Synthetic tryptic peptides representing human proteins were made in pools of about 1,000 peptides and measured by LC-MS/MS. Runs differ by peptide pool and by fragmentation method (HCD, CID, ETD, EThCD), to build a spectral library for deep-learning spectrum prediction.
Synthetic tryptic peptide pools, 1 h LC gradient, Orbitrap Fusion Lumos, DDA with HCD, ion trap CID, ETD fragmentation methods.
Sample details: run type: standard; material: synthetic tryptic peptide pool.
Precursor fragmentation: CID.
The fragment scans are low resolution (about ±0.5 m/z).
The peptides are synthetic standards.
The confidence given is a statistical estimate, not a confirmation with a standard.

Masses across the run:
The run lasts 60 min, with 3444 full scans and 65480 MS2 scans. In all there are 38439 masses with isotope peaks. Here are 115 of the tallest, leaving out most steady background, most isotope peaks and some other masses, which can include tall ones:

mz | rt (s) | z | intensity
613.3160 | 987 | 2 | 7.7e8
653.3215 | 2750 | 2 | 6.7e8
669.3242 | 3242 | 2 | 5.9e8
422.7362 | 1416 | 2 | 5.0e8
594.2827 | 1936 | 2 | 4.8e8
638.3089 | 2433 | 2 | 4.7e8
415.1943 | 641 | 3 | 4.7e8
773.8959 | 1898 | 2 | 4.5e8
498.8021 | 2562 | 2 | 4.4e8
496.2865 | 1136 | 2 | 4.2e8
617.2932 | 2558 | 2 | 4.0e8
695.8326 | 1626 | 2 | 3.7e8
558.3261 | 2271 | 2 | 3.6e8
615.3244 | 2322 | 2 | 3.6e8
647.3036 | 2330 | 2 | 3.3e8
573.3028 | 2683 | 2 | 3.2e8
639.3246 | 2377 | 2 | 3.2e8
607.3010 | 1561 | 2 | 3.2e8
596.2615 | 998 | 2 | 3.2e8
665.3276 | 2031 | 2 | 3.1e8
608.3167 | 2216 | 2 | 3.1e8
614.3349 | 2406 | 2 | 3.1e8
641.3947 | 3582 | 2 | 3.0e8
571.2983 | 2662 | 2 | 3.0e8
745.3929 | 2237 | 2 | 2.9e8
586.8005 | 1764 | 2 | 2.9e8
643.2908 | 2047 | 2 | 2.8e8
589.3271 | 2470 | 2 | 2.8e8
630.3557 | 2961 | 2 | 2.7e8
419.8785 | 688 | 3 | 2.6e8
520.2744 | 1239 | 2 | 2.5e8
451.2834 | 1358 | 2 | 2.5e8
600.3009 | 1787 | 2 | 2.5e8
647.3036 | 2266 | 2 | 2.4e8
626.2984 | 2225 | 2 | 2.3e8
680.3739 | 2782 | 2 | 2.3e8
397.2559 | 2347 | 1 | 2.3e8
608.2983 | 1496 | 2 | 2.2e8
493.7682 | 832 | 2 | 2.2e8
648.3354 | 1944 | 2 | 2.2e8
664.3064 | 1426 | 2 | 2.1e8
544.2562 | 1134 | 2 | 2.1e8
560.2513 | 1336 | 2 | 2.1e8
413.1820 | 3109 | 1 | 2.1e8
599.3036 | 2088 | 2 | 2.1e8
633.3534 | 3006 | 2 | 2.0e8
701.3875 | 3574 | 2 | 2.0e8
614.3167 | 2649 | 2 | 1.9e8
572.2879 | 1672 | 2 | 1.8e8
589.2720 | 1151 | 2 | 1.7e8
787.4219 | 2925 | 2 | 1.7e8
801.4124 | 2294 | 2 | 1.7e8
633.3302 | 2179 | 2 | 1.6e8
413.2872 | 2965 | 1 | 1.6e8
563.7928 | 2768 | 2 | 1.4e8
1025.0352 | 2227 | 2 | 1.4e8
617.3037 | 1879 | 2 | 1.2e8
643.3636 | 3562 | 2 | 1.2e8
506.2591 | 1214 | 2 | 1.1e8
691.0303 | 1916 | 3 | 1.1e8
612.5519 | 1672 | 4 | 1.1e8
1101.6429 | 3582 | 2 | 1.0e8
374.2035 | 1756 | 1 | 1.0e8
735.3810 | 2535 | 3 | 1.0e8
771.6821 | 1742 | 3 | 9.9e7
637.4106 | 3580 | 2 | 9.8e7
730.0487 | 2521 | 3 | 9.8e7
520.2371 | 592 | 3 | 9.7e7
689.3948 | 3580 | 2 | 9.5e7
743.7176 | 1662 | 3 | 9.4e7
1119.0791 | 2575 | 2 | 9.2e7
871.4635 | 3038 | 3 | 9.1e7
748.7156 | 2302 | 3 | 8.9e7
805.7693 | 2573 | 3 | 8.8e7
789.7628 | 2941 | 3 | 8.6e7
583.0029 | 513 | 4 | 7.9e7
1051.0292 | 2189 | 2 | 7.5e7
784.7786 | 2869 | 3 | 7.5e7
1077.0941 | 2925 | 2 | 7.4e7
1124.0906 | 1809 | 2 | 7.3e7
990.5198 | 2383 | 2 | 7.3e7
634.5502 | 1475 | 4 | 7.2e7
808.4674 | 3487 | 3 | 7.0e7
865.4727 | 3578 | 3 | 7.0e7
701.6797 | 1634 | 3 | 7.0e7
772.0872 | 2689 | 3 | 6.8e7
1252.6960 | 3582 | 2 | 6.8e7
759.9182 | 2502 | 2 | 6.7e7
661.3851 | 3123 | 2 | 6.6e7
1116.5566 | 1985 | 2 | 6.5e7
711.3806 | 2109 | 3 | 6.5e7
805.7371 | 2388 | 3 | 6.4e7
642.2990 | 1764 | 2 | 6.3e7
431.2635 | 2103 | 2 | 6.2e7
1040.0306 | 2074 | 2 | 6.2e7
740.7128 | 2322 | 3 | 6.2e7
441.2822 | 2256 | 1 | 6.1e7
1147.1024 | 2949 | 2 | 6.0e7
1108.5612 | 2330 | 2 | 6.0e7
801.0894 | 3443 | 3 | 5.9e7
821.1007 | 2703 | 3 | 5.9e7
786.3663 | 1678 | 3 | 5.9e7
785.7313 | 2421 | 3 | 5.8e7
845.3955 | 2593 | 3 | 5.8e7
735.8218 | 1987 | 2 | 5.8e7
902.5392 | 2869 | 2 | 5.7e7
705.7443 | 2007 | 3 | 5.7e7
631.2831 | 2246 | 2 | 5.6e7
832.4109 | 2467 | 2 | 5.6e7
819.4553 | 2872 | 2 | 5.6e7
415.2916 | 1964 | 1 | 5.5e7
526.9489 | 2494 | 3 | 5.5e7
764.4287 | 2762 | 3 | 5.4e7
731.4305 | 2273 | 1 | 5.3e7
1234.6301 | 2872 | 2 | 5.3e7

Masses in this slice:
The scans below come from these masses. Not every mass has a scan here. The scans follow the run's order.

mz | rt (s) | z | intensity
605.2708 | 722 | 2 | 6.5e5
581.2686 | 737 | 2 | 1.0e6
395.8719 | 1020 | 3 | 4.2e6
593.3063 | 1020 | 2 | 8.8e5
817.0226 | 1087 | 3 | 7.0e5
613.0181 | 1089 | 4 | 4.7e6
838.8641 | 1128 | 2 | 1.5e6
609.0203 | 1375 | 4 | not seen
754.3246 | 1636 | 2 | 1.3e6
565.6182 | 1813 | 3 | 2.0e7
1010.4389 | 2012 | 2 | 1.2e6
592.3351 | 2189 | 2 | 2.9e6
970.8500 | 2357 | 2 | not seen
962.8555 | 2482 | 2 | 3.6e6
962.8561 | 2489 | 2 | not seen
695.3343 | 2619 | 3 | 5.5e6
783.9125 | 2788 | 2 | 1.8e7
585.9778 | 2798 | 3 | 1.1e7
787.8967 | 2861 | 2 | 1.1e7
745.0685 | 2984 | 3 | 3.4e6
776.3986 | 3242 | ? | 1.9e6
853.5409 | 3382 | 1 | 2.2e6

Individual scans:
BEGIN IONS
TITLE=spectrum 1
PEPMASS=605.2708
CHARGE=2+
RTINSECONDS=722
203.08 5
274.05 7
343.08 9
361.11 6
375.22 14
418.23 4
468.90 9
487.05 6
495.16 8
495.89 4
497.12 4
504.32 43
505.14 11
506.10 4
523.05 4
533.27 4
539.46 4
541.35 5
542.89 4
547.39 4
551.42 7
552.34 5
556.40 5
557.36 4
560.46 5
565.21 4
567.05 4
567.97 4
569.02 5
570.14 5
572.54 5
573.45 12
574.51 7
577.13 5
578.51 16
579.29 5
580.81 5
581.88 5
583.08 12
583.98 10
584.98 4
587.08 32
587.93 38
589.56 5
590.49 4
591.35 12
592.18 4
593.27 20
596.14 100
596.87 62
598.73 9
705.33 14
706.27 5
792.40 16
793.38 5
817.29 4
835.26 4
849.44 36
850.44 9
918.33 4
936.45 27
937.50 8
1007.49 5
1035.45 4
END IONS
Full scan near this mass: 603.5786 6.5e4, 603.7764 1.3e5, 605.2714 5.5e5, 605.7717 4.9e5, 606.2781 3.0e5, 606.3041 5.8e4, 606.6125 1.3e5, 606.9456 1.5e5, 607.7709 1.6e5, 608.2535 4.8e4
First choice: SDASGSNSESLR
Conf.: very strong, 99%
Other candidates: -
Identified fragments:
prec-H2O^2	596.14
y4	504.32
y8	849.44
y9	936.45
y7	792.40
y6	705.33
y3	375.22
y5	591.35
y8 iso1	850.44
y9^2	468.90
b4-H2O	343.08
y9 iso1	937.50
b3	274.05
b4	361.11
y10	1007.49
b2	203.08
y7 iso1	793.38
b8	706.27
y5 iso1	592.18
b9-H2O	817.29
b9	835.26
b11	1035.45
b5	418.23

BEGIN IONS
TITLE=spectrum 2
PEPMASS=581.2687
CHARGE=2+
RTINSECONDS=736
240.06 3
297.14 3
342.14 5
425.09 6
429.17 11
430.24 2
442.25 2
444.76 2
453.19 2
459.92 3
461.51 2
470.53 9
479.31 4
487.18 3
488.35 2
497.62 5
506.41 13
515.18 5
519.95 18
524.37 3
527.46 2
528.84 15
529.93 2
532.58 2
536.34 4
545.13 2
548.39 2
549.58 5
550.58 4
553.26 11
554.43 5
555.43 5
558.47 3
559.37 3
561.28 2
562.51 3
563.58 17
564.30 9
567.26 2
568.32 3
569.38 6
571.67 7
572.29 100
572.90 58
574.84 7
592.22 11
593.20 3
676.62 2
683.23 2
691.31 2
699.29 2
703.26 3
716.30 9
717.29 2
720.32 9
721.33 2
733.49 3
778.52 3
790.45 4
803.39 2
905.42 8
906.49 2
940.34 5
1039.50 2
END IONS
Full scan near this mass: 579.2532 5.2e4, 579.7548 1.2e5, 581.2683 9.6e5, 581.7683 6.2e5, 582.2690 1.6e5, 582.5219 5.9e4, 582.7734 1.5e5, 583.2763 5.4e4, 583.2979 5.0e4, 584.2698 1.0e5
First choice: QQGQQYSHVS
Conf.: very strong, 99%
Other candidates: -
Identified fragments:
prec-H2O^2	572.29
b9^2	528.84
y4	429.17
b5-NH3	553.26
y5	592.22
y6	720.32
b6-NH3	716.30
y8	905.42
b4-NH3	425.09
b5-NH3 iso1	554.43
b8-NH3	940.34
y3	342.14
b2-NH3	240.06
b3-NH3	297.14
y5 iso1	593.20
y6-NH3	703.26
b6-NH3 iso1	717.29
y8 iso1	906.49
y6 iso1	721.33
y8^2	453.19
y4 iso1	430.24
b4	442.25

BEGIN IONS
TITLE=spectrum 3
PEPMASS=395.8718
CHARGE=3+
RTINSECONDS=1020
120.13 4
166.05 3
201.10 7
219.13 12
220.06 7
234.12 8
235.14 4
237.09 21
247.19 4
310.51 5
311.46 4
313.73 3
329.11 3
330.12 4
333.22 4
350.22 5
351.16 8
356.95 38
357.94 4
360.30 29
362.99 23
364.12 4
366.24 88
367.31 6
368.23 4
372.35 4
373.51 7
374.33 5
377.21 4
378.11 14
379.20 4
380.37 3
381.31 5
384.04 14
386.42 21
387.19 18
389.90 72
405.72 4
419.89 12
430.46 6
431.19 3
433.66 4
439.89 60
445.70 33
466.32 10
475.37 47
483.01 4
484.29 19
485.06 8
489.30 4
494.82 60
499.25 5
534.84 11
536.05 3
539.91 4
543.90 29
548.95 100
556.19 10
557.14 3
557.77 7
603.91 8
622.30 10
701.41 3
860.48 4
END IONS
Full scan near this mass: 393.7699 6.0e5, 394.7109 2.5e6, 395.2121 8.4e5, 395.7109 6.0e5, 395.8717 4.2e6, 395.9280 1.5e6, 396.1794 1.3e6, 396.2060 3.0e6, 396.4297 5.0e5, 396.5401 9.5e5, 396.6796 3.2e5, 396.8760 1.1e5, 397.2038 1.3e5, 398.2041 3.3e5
First choice: VHITLHHEEA
Conf.: very strong, 99%
Other candidates: -
Identified fragments:
b9^2	548.95
b9^3	366.24
prec-H2O^3	389.90
y8^2	475.37
y9^2	543.90
y9^3	362.99
b2	237.09
b8^2	484.29
b7^2	419.89
y2	219.13
y9-H2O^2	534.84
y8-H2O^2	466.32
y5	622.30
b6^2	351.16
y2-H2O	201.10
b3	350.22
y3-H2O	330.12
b6	701.41

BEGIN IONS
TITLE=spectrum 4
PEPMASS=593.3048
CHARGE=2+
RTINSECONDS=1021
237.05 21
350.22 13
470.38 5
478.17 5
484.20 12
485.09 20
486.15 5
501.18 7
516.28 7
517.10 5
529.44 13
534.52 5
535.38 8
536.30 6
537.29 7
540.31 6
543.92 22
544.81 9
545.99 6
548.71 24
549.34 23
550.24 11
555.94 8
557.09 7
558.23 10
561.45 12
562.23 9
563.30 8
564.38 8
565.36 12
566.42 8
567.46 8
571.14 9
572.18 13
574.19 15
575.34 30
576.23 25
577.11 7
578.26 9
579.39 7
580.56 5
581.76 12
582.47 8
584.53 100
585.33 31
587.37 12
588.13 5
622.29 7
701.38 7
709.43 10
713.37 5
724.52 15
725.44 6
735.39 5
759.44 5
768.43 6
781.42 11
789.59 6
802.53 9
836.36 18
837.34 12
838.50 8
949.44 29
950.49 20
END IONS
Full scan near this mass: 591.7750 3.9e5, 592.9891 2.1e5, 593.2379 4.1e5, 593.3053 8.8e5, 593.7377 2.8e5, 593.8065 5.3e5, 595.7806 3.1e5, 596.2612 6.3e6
Same neutral mass as scan 3, at another charge and at about the same time. The peaks in common include that scan's b2, b3, b6, b8^2, b9^2, y5 and y9^2.
First choice: VHITLHHEEA
Conf.: very strong, 99%
Other candidates: -
Identified fragments:
prec-H2O^2	584.53
y8	949.44
b9^2	548.71
y9^2	543.92
b2	237.05
y8 iso1	950.49
y4	485.09
y7	836.36
b3	350.22
b8^2	484.20
y7 iso1	837.34
b6	701.38
y5	622.29
y4 iso1	486.15
y6	735.39

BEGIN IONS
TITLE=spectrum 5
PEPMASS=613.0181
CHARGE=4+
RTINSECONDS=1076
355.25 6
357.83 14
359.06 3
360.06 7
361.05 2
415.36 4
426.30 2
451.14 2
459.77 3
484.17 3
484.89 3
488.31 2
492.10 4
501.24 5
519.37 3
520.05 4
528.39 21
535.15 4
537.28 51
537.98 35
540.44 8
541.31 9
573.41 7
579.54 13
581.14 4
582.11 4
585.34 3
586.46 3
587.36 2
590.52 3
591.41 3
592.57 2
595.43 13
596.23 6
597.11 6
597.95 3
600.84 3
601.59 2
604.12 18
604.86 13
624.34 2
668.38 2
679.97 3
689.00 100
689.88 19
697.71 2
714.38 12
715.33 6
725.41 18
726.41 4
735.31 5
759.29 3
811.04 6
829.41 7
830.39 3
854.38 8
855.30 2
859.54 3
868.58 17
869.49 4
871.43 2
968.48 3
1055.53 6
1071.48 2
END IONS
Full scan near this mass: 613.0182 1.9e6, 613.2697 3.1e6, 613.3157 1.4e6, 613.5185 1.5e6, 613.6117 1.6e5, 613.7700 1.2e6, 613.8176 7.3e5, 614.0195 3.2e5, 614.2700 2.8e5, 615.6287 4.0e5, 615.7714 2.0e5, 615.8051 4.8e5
First choice: PAHNSHPTTC[Carbamidomethyl]SGEPM[Oxidation]DPEEIAR
Conf.: very strong, 99%
Other candidates: -
Identified fragments:
b13^2	689.00
y9^2	537.28
b16^2	868.58
y6^2	357.83
b16^3	579.54
y6	714.38
b15^3	541.31
y7	829.41
y6 iso1	715.33
y7 iso1	830.39
b12^2	624.34
y4	488.31

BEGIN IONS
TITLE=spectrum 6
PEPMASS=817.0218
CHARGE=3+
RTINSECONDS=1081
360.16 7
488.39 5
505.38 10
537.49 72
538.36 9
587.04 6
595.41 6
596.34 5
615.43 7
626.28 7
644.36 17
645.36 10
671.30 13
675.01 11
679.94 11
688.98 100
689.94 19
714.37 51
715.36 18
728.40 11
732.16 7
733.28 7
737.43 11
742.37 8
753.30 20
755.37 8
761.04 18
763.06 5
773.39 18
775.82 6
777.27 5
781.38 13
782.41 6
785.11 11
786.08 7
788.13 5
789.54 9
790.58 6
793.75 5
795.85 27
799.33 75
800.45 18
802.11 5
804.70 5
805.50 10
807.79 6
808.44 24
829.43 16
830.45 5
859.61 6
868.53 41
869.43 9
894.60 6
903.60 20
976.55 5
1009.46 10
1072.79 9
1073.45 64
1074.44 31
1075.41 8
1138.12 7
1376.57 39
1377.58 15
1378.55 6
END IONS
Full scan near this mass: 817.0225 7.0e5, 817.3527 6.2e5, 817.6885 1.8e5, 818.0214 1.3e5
Same neutral mass as scan 5, at another charge and at about the same time. Shared peaks include that scan's b13^2, b16^2, y4, y6, y7 and y9^2.
First choice: PAHNSHPTTC[Carbamidomethyl]SGEPM[Oxidation]DPEEIAR
Conf.: strong, 90%
Other candidates: -
Identified fragments:
b13^2	688.98
y9^2	537.49
y9	1073.45
y6	714.37
b16^2	868.53
b13	1376.57
y9 iso1	1074.44
y16^2	903.60
y6 iso1	715.36
y20^3	761.04
b6	644.36
y7	829.43
b13 iso1	1377.58
b14-H2O^2	728.40
b14^2	737.43
b13-H2O^2	679.94
b6 iso1	645.36
y19^2	1072.79
b12-H2O^2	615.43
b6-H2O	626.28
b21^2	1138.12
y4	488.39
y8	976.55
y7 iso1	830.45

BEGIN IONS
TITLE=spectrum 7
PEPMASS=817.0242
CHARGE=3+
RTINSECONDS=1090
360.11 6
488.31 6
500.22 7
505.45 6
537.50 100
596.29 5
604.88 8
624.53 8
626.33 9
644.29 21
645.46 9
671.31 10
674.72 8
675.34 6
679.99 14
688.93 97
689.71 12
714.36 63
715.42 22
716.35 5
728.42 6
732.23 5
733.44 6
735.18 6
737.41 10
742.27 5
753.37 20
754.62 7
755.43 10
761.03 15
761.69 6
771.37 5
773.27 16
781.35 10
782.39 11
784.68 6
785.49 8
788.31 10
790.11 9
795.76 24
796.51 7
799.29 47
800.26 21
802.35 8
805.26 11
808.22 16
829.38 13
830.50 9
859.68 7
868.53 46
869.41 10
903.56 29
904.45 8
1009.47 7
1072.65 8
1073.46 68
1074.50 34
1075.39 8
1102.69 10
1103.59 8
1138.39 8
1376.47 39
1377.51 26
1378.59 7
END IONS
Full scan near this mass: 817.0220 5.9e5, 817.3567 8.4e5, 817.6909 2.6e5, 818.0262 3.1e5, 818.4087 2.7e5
Same precursor as scan 6 and at about the same time. The peaks in common include scan 6's y4, y6, y7, y9, y9^2, y16^2, y19^2 and y20^3.
First choice: PAHNSHPTTC[Carbamidomethyl]SGEPM[Oxidation]DPEEIAR
Conf.: very strong, 99%
Other candidates: -
Identified fragments:
y9^2	537.50
b13^2	688.93
y9	1073.46
y6	714.36
b16^2	868.53
b13	1376.47
y9 iso1	1074.50
y16^2	903.56
b13 iso1	1377.51
y6 iso1	715.42
b6	644.29
y20^3	761.03
b13-H2O^2	679.99
y7	829.38
b14^2	737.41
b20^2	1102.69
b6 iso1	645.46
y7 iso1	830.50
b6-H2O	626.33
b21^2	1138.39
y19^2	1072.65
b12^2	624.53
y4	488.31
y21^3	784.68
b14-H2O^2	728.42

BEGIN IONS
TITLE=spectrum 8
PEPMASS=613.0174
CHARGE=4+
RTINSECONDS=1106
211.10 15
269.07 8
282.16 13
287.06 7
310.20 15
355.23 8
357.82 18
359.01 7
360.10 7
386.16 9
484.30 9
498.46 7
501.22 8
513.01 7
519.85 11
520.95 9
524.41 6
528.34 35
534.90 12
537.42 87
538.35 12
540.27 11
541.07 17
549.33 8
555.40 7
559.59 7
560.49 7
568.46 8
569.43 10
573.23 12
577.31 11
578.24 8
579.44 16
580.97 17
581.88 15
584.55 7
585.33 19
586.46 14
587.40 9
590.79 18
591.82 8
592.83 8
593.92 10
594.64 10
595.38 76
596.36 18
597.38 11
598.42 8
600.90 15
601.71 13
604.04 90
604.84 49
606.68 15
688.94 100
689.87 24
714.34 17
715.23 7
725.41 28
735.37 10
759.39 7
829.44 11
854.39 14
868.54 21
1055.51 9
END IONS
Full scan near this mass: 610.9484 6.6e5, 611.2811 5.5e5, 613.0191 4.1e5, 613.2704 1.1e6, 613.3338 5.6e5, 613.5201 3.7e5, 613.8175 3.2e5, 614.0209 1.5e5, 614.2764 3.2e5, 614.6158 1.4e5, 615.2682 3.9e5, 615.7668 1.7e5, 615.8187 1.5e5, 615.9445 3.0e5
The same precursor as scan 5. Recurring here: scan 5's b13^2, b15^3, b16^2, b16^3, y6, y6^2, y7 and y9^2.
First choice: PAHNSHPTTC[Carbamidomethyl]SGEPM[Oxidation]DPEEIAR
Conf.: very strong, 99%
Other candidates: -
Identified fragments:
b13^2	688.94
y9^2	537.42
b11^2	595.38
b16^2	868.54
y6^2	357.82
y6	714.34
b15^3	541.07
b16^3	579.44
y7	829.44
y9-H2O	1055.51
y6 iso1	715.23

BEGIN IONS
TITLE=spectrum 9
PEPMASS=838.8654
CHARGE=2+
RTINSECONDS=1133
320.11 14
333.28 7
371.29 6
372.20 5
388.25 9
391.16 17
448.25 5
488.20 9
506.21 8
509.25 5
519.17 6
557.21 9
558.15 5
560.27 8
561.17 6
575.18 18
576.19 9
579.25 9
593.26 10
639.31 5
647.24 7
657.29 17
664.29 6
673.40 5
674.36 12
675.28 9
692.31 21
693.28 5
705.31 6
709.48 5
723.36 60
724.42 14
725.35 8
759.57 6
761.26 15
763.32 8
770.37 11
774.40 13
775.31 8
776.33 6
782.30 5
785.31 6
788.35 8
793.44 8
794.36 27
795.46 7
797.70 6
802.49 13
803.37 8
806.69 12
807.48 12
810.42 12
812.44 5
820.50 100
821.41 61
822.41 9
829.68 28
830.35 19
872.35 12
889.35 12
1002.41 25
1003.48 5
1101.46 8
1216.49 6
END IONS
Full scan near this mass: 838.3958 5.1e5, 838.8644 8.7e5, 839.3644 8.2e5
First choice: TGTGGSDVLQM[Oxidation]QNSEH
Conf.: very strong, 99%
Other candidates: -
Identified fragments:
prec-H2O^2	829.68
y8	1002.41
b8-H2O	657.29
y6	761.26
y7-NH3	872.35
y7	889.35
b9-H2O	770.37
y9	1101.46
b9	788.35
a8	647.24
y10	1216.49
y8 iso1	1003.48
y13^2	709.48

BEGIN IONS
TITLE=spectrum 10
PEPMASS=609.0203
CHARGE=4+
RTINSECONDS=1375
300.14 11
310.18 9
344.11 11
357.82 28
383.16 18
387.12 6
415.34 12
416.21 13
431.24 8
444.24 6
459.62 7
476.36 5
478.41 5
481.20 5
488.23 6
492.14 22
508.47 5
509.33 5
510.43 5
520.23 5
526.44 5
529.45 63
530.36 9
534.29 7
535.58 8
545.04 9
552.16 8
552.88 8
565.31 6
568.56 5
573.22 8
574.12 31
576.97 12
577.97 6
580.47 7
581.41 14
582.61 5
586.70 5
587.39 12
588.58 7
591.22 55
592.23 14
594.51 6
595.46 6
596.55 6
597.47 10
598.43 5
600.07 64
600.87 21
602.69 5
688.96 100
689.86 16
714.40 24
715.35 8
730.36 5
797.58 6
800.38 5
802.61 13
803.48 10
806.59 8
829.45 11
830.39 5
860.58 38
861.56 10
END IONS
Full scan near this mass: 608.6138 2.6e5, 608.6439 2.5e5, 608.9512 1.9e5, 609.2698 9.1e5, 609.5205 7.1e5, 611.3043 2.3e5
Compared with scan 8, this peptide measures about 15.99 Da lighter. Shared peaks include scan 8's b13^2, y6, y6^2 and y7. Moved by the same mass, divided by the ion's charge: that scan's b16^2 to 860.58, b16^3 to 574.12, y9^2 to 529.45.
First choice: PAHNSHPTTC[Carbamidomethyl]SGEPMDPEEIAR
Conf.: strong, 90%
Other candidates: -
Identified fragments:
b13^2	688.96
y9^2	529.45
b16^2	860.58
b16^3	574.12
y6^2	357.82
y6	714.40
b14^3	492.14
y7^2	415.34
y7	829.45
y6 iso1	715.35
y4	488.23
y7 iso1	830.39

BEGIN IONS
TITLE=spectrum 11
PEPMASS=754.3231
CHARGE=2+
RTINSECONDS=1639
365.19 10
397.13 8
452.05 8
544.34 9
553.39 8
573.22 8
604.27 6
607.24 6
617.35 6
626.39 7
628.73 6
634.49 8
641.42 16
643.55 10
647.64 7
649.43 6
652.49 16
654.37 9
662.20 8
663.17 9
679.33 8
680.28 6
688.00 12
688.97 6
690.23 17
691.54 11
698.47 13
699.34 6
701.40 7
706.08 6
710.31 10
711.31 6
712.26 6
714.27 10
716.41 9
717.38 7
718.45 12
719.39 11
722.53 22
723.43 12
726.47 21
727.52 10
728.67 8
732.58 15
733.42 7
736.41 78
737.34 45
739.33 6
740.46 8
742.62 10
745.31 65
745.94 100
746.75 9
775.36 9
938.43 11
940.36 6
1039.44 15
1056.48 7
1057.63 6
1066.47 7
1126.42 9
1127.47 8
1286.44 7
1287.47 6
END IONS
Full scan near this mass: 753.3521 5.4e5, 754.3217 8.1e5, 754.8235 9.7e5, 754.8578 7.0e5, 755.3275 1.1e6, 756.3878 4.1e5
Relative to scan 2, this peptide measures about 346.11 Da heavier. Shifted by that mass, divided by the ion's charge: that scan's y4 to 775.36 (y6 here), y5 to 938.43 (y7 here), y6 to 1066.47 (y8 here), y8^2 to 626.39 (y10^2 here).
First choice: QQGQQYSHVSC[Carbamidomethyl]W
Conf.: very strong, 99%
Other candidates: -
Identified fragments:
prec-H2O^2	745.31
y11^2	690.23
b11^2	652.49
b9-NH3	1039.44
y7	938.43
y2	365.19
b10-NH3	1126.42
y6	775.36
b6-NH3	716.41
b5-NH3	553.39
y3	452.05
y10^2	626.39
y8	1066.47
b9	1056.48
b11-NH3	1286.44
b11-NH3 iso1	1287.47
b8-NH3	940.36

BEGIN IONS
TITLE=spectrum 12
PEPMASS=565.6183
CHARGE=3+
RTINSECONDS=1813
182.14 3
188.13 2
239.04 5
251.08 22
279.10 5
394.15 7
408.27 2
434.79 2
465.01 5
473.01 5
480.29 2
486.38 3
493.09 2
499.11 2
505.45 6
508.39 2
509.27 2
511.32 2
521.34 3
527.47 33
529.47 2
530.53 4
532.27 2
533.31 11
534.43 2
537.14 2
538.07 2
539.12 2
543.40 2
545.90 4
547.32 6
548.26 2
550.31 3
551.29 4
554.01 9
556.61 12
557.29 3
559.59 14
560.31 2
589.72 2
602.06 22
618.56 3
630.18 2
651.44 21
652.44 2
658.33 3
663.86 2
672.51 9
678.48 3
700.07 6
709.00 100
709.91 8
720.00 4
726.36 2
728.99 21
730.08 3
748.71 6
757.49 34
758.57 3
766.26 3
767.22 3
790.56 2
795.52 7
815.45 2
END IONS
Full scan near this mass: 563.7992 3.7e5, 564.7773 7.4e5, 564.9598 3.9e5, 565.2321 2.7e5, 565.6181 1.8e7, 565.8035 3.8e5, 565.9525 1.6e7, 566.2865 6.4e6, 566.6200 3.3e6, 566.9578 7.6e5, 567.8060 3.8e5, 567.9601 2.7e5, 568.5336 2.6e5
First choice: DYDVHHLHRGLLGY
Conf.: very strong, 99%
Other candidates: -
Identified fragments:
y12^2	709.00
b13^2	757.49
y13^3	527.47
y10^2	602.06
a2	251.08
y11^2	651.44
b12^2	728.99
prec-H2O^3	559.59
y9^2	533.31
b11^2	672.51
b3	394.15
b2	279.10
y2	239.04
b6	767.22
y6	678.48
y1	182.14
y7	815.45
y7^2	408.27
b8^2	509.27
b4	493.09

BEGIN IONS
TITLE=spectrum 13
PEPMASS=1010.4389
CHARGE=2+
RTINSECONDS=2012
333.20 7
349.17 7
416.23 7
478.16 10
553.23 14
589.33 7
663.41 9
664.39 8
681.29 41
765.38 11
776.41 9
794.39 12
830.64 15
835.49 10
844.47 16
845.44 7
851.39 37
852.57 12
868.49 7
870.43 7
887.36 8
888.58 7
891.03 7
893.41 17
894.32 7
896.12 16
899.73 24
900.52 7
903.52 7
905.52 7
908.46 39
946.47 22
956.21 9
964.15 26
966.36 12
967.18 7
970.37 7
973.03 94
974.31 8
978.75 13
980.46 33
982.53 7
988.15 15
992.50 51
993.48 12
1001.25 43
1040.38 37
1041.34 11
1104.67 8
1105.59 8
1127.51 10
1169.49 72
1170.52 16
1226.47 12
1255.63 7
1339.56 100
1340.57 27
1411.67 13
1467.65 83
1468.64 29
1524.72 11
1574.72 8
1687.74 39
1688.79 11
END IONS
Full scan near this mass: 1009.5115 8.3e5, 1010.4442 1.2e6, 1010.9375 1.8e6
First choice: NDSEYRQFEGLQGYQEG
Conf.: very strong, 99%
Other candidates: -
Identified fragments:
b11	1339.56
b16^2	973.03
b12	1467.65
b9	1169.49
prec-H2O^2	1001.25
y6	681.29
b15^2	908.46
b14	1687.74
y8	851.39
b8	1040.38
y9	980.46
b12 iso1	1468.64
b11 iso1	1340.57
b7	893.41
y15^2	896.12
b14^2	844.47
b9 iso1	1170.52
y5	553.23
y12	1411.67
y7	794.39
b10	1226.47
b6	765.38
b8 iso1	1041.34
b14 iso1	1688.79
b13	1524.72
y10	1127.51
y4-H2O	478.16
y7-H2O	776.41
y13	1574.72
y3	333.20
b7 iso1	894.32
y11	1255.63

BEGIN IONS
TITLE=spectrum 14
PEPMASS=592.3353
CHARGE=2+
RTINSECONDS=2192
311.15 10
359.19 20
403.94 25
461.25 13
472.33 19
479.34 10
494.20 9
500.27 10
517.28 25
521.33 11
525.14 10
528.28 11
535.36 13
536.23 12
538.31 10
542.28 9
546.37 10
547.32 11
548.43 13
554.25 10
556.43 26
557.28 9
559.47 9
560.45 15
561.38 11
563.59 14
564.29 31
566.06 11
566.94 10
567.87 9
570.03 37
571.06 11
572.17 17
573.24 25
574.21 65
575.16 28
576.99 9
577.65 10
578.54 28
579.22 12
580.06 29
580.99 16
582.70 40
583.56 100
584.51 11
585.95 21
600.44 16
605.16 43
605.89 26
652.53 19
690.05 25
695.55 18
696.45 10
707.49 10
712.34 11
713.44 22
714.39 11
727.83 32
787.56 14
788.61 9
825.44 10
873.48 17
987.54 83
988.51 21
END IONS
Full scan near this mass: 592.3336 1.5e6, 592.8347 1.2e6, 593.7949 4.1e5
First choice: PVNC[Carbamidomethyl]LQIALR
Conf.: very strong, 99%
Other candidates: -
Identified fragments:
prec-H2O^2	583.56
y8	987.54
y6	713.44
y8 iso1	988.51
y3	359.19
y4	472.33
y7	873.48
y5	600.44
y6 iso1	714.39
b6	712.34
b7	825.44
b3	311.15

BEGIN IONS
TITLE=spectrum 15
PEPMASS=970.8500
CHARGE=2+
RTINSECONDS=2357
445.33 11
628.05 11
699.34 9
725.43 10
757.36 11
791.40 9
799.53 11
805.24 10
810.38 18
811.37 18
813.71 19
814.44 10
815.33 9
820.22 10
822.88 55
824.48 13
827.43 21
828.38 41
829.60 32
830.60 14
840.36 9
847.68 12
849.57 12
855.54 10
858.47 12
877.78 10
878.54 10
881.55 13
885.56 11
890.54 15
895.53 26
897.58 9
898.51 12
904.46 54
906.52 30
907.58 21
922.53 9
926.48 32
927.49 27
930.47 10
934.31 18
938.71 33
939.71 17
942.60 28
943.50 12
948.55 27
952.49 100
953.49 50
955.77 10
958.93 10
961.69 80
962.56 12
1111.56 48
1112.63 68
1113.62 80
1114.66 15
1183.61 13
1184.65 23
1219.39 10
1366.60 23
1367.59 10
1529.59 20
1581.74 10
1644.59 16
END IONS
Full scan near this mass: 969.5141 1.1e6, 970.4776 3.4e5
First choice: M[Oxidation]DYDSYQHYFYDYD
Conf.: very strong, 99%
Other candidates: -
Identified fragments:
prec-H2O^2	961.69
b12^2	822.88
b13^2	904.46
b10	1366.60
b11	1529.59
b12	1644.59
b5	628.05
y6	885.56
b9	1219.39
b10 iso1	1367.59
b6	791.40
y13^2	897.58

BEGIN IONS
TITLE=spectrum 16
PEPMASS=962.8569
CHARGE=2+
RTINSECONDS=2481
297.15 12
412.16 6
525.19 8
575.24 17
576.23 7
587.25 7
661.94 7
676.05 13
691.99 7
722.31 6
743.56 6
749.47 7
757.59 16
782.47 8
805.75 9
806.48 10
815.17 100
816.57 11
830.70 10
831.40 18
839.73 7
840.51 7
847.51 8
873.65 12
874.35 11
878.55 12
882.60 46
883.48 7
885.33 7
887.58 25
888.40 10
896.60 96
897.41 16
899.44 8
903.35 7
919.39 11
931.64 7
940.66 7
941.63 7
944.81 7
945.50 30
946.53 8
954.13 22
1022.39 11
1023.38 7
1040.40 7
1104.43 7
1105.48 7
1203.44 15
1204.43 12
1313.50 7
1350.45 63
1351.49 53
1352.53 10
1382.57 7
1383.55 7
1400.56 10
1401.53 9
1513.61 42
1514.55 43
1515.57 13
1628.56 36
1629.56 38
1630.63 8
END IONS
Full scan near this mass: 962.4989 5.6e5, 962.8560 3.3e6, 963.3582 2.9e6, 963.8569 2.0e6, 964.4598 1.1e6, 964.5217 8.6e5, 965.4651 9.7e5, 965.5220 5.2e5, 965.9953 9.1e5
Against scan 15, this peptide measures about 15.99 Da lighter. Moved by the same mass, divided by the ion's charge: that scan's b9 to 1203.44, b10 to 1350.45, b11 to 1513.61, b12 to 1628.56, b12^2 to 815.17.
First choice: MDYDSYQHYFYDYD
Conf.: very strong, 99%
Other candidates: -
Identified fragments:
b12^2	815.17
b13^2	896.60
b10	1350.45
b10 iso1	1351.49
b11 iso1	1514.55
b11	1513.61
b12 iso1	1629.56
b12	1628.56
prec-H2O^2	954.13
y4	575.24
b9	1203.44
b10^2	676.05
y11	1515.57
y2	297.15
b9 iso1	1204.43
y7	1022.39
y10	1400.56
y10 iso1	1401.53
b4	525.19
b8	1040.40
y9	1313.50
b7	903.35
y10-H2O	1382.57
y4 iso1	576.23
y12^2	839.73
y5	722.31
y3	412.16

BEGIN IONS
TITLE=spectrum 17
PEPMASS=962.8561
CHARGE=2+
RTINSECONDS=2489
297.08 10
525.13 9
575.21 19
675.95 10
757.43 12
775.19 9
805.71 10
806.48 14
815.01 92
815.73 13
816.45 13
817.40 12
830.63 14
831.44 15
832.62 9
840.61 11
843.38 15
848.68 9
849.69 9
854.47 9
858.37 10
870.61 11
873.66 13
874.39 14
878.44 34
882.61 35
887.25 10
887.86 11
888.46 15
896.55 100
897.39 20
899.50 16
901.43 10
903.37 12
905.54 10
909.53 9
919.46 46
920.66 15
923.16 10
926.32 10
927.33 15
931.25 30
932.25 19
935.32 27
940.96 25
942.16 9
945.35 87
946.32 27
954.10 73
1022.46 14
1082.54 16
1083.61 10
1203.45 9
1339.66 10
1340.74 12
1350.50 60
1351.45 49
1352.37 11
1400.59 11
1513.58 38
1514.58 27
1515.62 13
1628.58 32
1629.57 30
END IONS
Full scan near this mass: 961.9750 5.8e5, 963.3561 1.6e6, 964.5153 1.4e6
Same precursor as scan 16 and at about the same time. Shared peaks include scan 16's b11, b12, b12^2, b13^2, y2, y4, y7 and y10.
First choice: MDYDSYQHYFYDYD
Conf.: very strong, 99%
Other candidates: -
Identified fragments:
b13^2	896.55
b12^2	815.01
prec-H2O^2	954.10
b10	1350.50
b10 iso1	1351.45
b11	1513.58
b12	1628.58
b12 iso1	1629.57
b11 iso1	1514.58
y4	575.21
y7	1022.46
b11^2 or b6-H2O	757.43
b7	903.37
y10	1400.59
y2	297.08
b10^2	675.95
b6	775.19
b4	525.13
b9	1203.45

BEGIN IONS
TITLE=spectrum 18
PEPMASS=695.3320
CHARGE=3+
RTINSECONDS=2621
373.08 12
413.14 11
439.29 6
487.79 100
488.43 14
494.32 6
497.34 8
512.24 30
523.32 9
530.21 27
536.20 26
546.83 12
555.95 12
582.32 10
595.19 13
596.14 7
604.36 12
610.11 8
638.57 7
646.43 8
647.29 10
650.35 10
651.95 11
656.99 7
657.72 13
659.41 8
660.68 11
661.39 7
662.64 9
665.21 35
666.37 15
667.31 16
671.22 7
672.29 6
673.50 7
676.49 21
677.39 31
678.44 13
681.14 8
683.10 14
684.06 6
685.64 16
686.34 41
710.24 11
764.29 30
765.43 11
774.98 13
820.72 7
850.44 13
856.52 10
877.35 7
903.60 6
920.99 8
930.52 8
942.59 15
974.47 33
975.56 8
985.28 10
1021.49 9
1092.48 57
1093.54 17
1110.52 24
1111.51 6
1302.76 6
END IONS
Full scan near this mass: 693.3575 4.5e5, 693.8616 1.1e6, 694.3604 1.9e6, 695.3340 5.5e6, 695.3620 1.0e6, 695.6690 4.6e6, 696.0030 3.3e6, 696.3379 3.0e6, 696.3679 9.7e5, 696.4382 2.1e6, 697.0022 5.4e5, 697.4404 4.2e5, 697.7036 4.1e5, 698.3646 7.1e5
First choice: EAAIQLHEFAPLVEYGC[Carbamidomethyl]H
Conf.: strong, 90%
Other candidates: -
Identified fragments:
y8^2	487.79
y5	665.21
y8	974.47
y6	764.29
y4	536.20
b10	1110.52
y5 iso1	666.37
y16^2	942.59
y14^2	850.44
b14^2	774.98
b10-H2O^2	546.83
b10^2	555.95
y3	373.08
b11^2	604.36
b12-H2O^2	651.95
b13^2	710.24
y6 iso1	765.43
b15^2	856.52
y9^2	523.32
b9-H2O	1021.49
y8 iso1	975.56
y7	877.35
b10 iso1	1111.51
y7^2	439.29
b12-H2O	1302.76

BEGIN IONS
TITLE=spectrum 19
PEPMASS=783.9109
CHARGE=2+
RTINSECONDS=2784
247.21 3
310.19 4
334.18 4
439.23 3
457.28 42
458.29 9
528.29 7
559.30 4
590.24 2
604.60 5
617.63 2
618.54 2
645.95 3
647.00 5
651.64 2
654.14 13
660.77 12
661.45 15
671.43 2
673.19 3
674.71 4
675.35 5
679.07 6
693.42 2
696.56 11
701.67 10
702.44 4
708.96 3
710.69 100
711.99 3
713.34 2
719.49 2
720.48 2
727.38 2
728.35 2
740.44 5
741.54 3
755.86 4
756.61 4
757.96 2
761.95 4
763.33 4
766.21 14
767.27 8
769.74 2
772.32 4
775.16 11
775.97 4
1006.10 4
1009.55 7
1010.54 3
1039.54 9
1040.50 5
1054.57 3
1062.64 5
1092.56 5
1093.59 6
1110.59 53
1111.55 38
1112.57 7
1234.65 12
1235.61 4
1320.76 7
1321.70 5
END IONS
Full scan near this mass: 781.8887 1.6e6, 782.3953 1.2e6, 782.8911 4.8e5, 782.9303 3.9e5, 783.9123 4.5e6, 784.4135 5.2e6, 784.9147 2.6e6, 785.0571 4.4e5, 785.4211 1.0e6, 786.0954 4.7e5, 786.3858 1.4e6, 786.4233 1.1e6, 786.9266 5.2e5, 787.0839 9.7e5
Relative to scan 18, this peptide measures about 517.17 Da lighter. Recurring here: that scan's b10. Moved by the same mass: that scan's y6 to 247.21 (y2 here), y8 to 457.28 (y4 here).
First choice: EAAIQLHEFAPLVE
Conf.: very strong, 99%
Other candidates: -
Identified fragments:
b13^2 or y13-H2O^2	710.69
b10	1110.59
y4	457.28
b10 iso1	1111.55
b12^2	660.77
prec-H2O^2	775.16
b9	1039.54
y4 iso1	458.29
y5	528.29
b12	1320.76
b10-NH3	1093.59
b12 iso1	1321.70
b10-H2O	1092.56
y6	675.35
b9 iso1	1040.50
b7	763.33
y2	247.21
y4-H2O	439.23
y9	1054.57
y13^2	719.49

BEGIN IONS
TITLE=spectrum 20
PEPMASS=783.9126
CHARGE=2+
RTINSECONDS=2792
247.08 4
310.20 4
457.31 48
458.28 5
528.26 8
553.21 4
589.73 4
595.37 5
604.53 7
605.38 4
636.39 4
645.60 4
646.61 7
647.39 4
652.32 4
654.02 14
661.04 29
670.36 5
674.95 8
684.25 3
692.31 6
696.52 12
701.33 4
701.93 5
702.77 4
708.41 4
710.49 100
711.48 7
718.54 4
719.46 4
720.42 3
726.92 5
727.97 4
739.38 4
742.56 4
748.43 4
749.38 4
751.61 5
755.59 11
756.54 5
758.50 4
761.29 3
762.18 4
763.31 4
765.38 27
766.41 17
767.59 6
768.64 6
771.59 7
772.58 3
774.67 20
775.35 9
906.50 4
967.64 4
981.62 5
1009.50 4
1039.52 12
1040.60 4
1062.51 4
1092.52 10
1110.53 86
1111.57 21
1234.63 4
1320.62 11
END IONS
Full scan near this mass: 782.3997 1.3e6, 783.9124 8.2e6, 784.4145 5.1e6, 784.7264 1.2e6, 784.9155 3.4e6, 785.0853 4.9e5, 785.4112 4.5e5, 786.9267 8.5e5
The same precursor as scan 19 and at about the same time. Shared peaks include scan 19's b7, b9, b10, b12, b12^2, y2, y4 and y5.
First choice: EAAIQLHEFAPLVE
Conf.: very strong, 99%
Other candidates: -
Identified fragments:
b13^2 or y13-H2O^2	710.49
b10	1110.53
y4	457.31
b12^2	661.04
b10 iso1	1111.57
prec-H2O^2	774.67
b9	1039.52
b12	1320.62
b10-H2O	1092.52
y5	528.26
y4 iso1	458.28
b7	763.31
y2	247.08
b9 iso1	1040.60

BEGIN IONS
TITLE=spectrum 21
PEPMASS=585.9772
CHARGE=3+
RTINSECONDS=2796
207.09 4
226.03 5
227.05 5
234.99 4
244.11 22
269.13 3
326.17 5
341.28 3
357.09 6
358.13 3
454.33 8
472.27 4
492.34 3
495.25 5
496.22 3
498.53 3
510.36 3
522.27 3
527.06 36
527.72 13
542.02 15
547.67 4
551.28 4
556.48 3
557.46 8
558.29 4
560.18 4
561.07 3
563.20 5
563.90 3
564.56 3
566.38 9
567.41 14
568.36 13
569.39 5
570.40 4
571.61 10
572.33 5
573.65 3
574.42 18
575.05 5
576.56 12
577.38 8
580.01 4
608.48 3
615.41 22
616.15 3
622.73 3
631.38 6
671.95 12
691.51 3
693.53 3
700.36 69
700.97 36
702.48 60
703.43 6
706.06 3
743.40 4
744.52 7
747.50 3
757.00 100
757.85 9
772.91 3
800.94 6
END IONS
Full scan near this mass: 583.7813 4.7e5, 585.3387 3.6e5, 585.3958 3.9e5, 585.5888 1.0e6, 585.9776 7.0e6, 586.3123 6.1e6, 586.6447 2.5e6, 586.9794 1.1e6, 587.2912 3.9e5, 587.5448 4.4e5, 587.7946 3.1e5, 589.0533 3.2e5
First choice: DQLGLSFHLHLPELH
Conf.: very strong, 99%
Other candidates: -
Identified fragments:
y13^2	757.00
y12^2	700.36
b5	527.06
b2	244.11
y10^2	615.41
y11^2	671.95
y9^2	571.61
b3	357.09
y4	495.25
y2	269.13

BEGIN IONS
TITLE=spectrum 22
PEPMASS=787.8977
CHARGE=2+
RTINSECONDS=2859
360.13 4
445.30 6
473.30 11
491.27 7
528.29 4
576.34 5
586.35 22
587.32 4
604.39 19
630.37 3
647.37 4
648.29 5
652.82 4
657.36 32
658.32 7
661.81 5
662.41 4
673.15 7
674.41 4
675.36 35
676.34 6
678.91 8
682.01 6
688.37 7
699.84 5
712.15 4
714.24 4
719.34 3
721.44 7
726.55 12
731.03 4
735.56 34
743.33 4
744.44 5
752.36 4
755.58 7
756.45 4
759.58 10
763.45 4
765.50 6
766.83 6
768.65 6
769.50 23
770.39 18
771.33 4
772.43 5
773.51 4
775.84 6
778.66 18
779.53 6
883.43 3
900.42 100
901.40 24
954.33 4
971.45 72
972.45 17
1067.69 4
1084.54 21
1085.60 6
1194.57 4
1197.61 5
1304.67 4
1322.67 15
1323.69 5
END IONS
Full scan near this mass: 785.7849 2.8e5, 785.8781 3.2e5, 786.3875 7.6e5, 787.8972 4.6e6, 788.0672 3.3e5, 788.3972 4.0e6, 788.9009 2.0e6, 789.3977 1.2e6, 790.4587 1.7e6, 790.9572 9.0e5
First choice: ETFLLAPDGHLQFS
Conf.: very strong, 99%
Other candidates: -
Identified fragments:
y8	900.42
y9	971.45
b6	675.36
b13^2	735.56
b6-H2O	657.36
y8 iso1	901.40
b5-H2O	586.35
y10	1084.54
b5	604.39
prec-H2O^2	778.66
y9 iso1	972.45
b12	1322.67
b13-H2O^2	726.55
b4-H2O	473.30
y6	688.37
b4	491.27
y10 iso1	1085.60
b6 iso1	676.34
b7	772.43
b12 iso1	1323.69
a5	576.34
a7	744.44
y11	1197.61
a6	647.37
b12-H2O	1304.67
b3-H2O	360.13
y9-NH3	954.33
b11	1194.57
y8-NH3	883.43

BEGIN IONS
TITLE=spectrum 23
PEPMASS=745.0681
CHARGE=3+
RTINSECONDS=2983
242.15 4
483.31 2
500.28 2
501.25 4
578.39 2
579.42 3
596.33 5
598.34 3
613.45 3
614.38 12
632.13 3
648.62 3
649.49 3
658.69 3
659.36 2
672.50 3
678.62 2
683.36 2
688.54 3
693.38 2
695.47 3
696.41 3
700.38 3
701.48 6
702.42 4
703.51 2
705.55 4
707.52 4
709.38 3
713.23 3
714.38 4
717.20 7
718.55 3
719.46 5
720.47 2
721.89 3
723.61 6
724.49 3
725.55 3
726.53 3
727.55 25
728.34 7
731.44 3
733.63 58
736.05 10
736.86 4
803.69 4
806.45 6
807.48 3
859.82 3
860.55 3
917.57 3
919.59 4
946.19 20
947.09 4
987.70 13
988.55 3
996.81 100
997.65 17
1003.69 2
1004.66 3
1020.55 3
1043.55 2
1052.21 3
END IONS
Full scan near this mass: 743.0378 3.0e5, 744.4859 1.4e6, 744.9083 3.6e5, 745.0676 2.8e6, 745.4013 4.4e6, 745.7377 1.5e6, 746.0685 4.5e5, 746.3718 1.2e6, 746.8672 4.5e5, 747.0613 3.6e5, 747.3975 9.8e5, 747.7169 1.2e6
First choice: LQTGDLLSTFHTISPSFQLK
Conf.: very strong, 99%
Other candidates: -
Identified fragments:
y18^2	996.81
y17^2	946.19
b18^2 or y18-H2O^2	987.70
y6	719.46
y8	919.59
y16^2	917.57
y9	1020.55
y10^2	579.42
y6 iso1	720.47

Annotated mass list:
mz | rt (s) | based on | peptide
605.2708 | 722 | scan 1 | SDASGSNSESLR
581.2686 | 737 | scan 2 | QQGQQYSHVS
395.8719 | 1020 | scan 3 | VHITLHHEEA
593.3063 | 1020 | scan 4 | VHITLHHEEA
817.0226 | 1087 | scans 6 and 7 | PAHNSHPTTC[Carbamidomethyl]SGEPM[Oxidation]DPEEIAR
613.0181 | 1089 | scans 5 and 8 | PAHNSHPTTC[Carbamidomethyl]SGEPM[Oxidation]DPEEIAR
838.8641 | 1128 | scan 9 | TGTGGSDVLQM[Oxidation]QNSEH
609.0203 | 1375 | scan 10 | PAHNSHPTTC[Carbamidomethyl]SGEPMDPEEIAR
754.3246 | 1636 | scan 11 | QQGQQYSHVSC[Carbamidomethyl]W
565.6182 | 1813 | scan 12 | DYDVHHLHRGLLGY
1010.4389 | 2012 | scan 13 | NDSEYRQFEGLQGYQEG
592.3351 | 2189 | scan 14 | PVNC[Carbamidomethyl]LQIALR
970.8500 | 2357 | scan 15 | M[Oxidation]DYDSYQHYFYDYD
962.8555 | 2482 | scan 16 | MDYDSYQHYFYDYD
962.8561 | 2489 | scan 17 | MDYDSYQHYFYDYD
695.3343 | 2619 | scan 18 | EAAIQLHEFAPLVEYGC[Carbamidomethyl]H
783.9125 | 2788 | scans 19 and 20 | EAAIQLHEFAPLVE
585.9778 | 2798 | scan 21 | DQLGLSFHLHLPELH
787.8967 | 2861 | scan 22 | ETFLLAPDGHLQFS
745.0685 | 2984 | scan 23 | LQTGDLLSTFHTISPSFQLK
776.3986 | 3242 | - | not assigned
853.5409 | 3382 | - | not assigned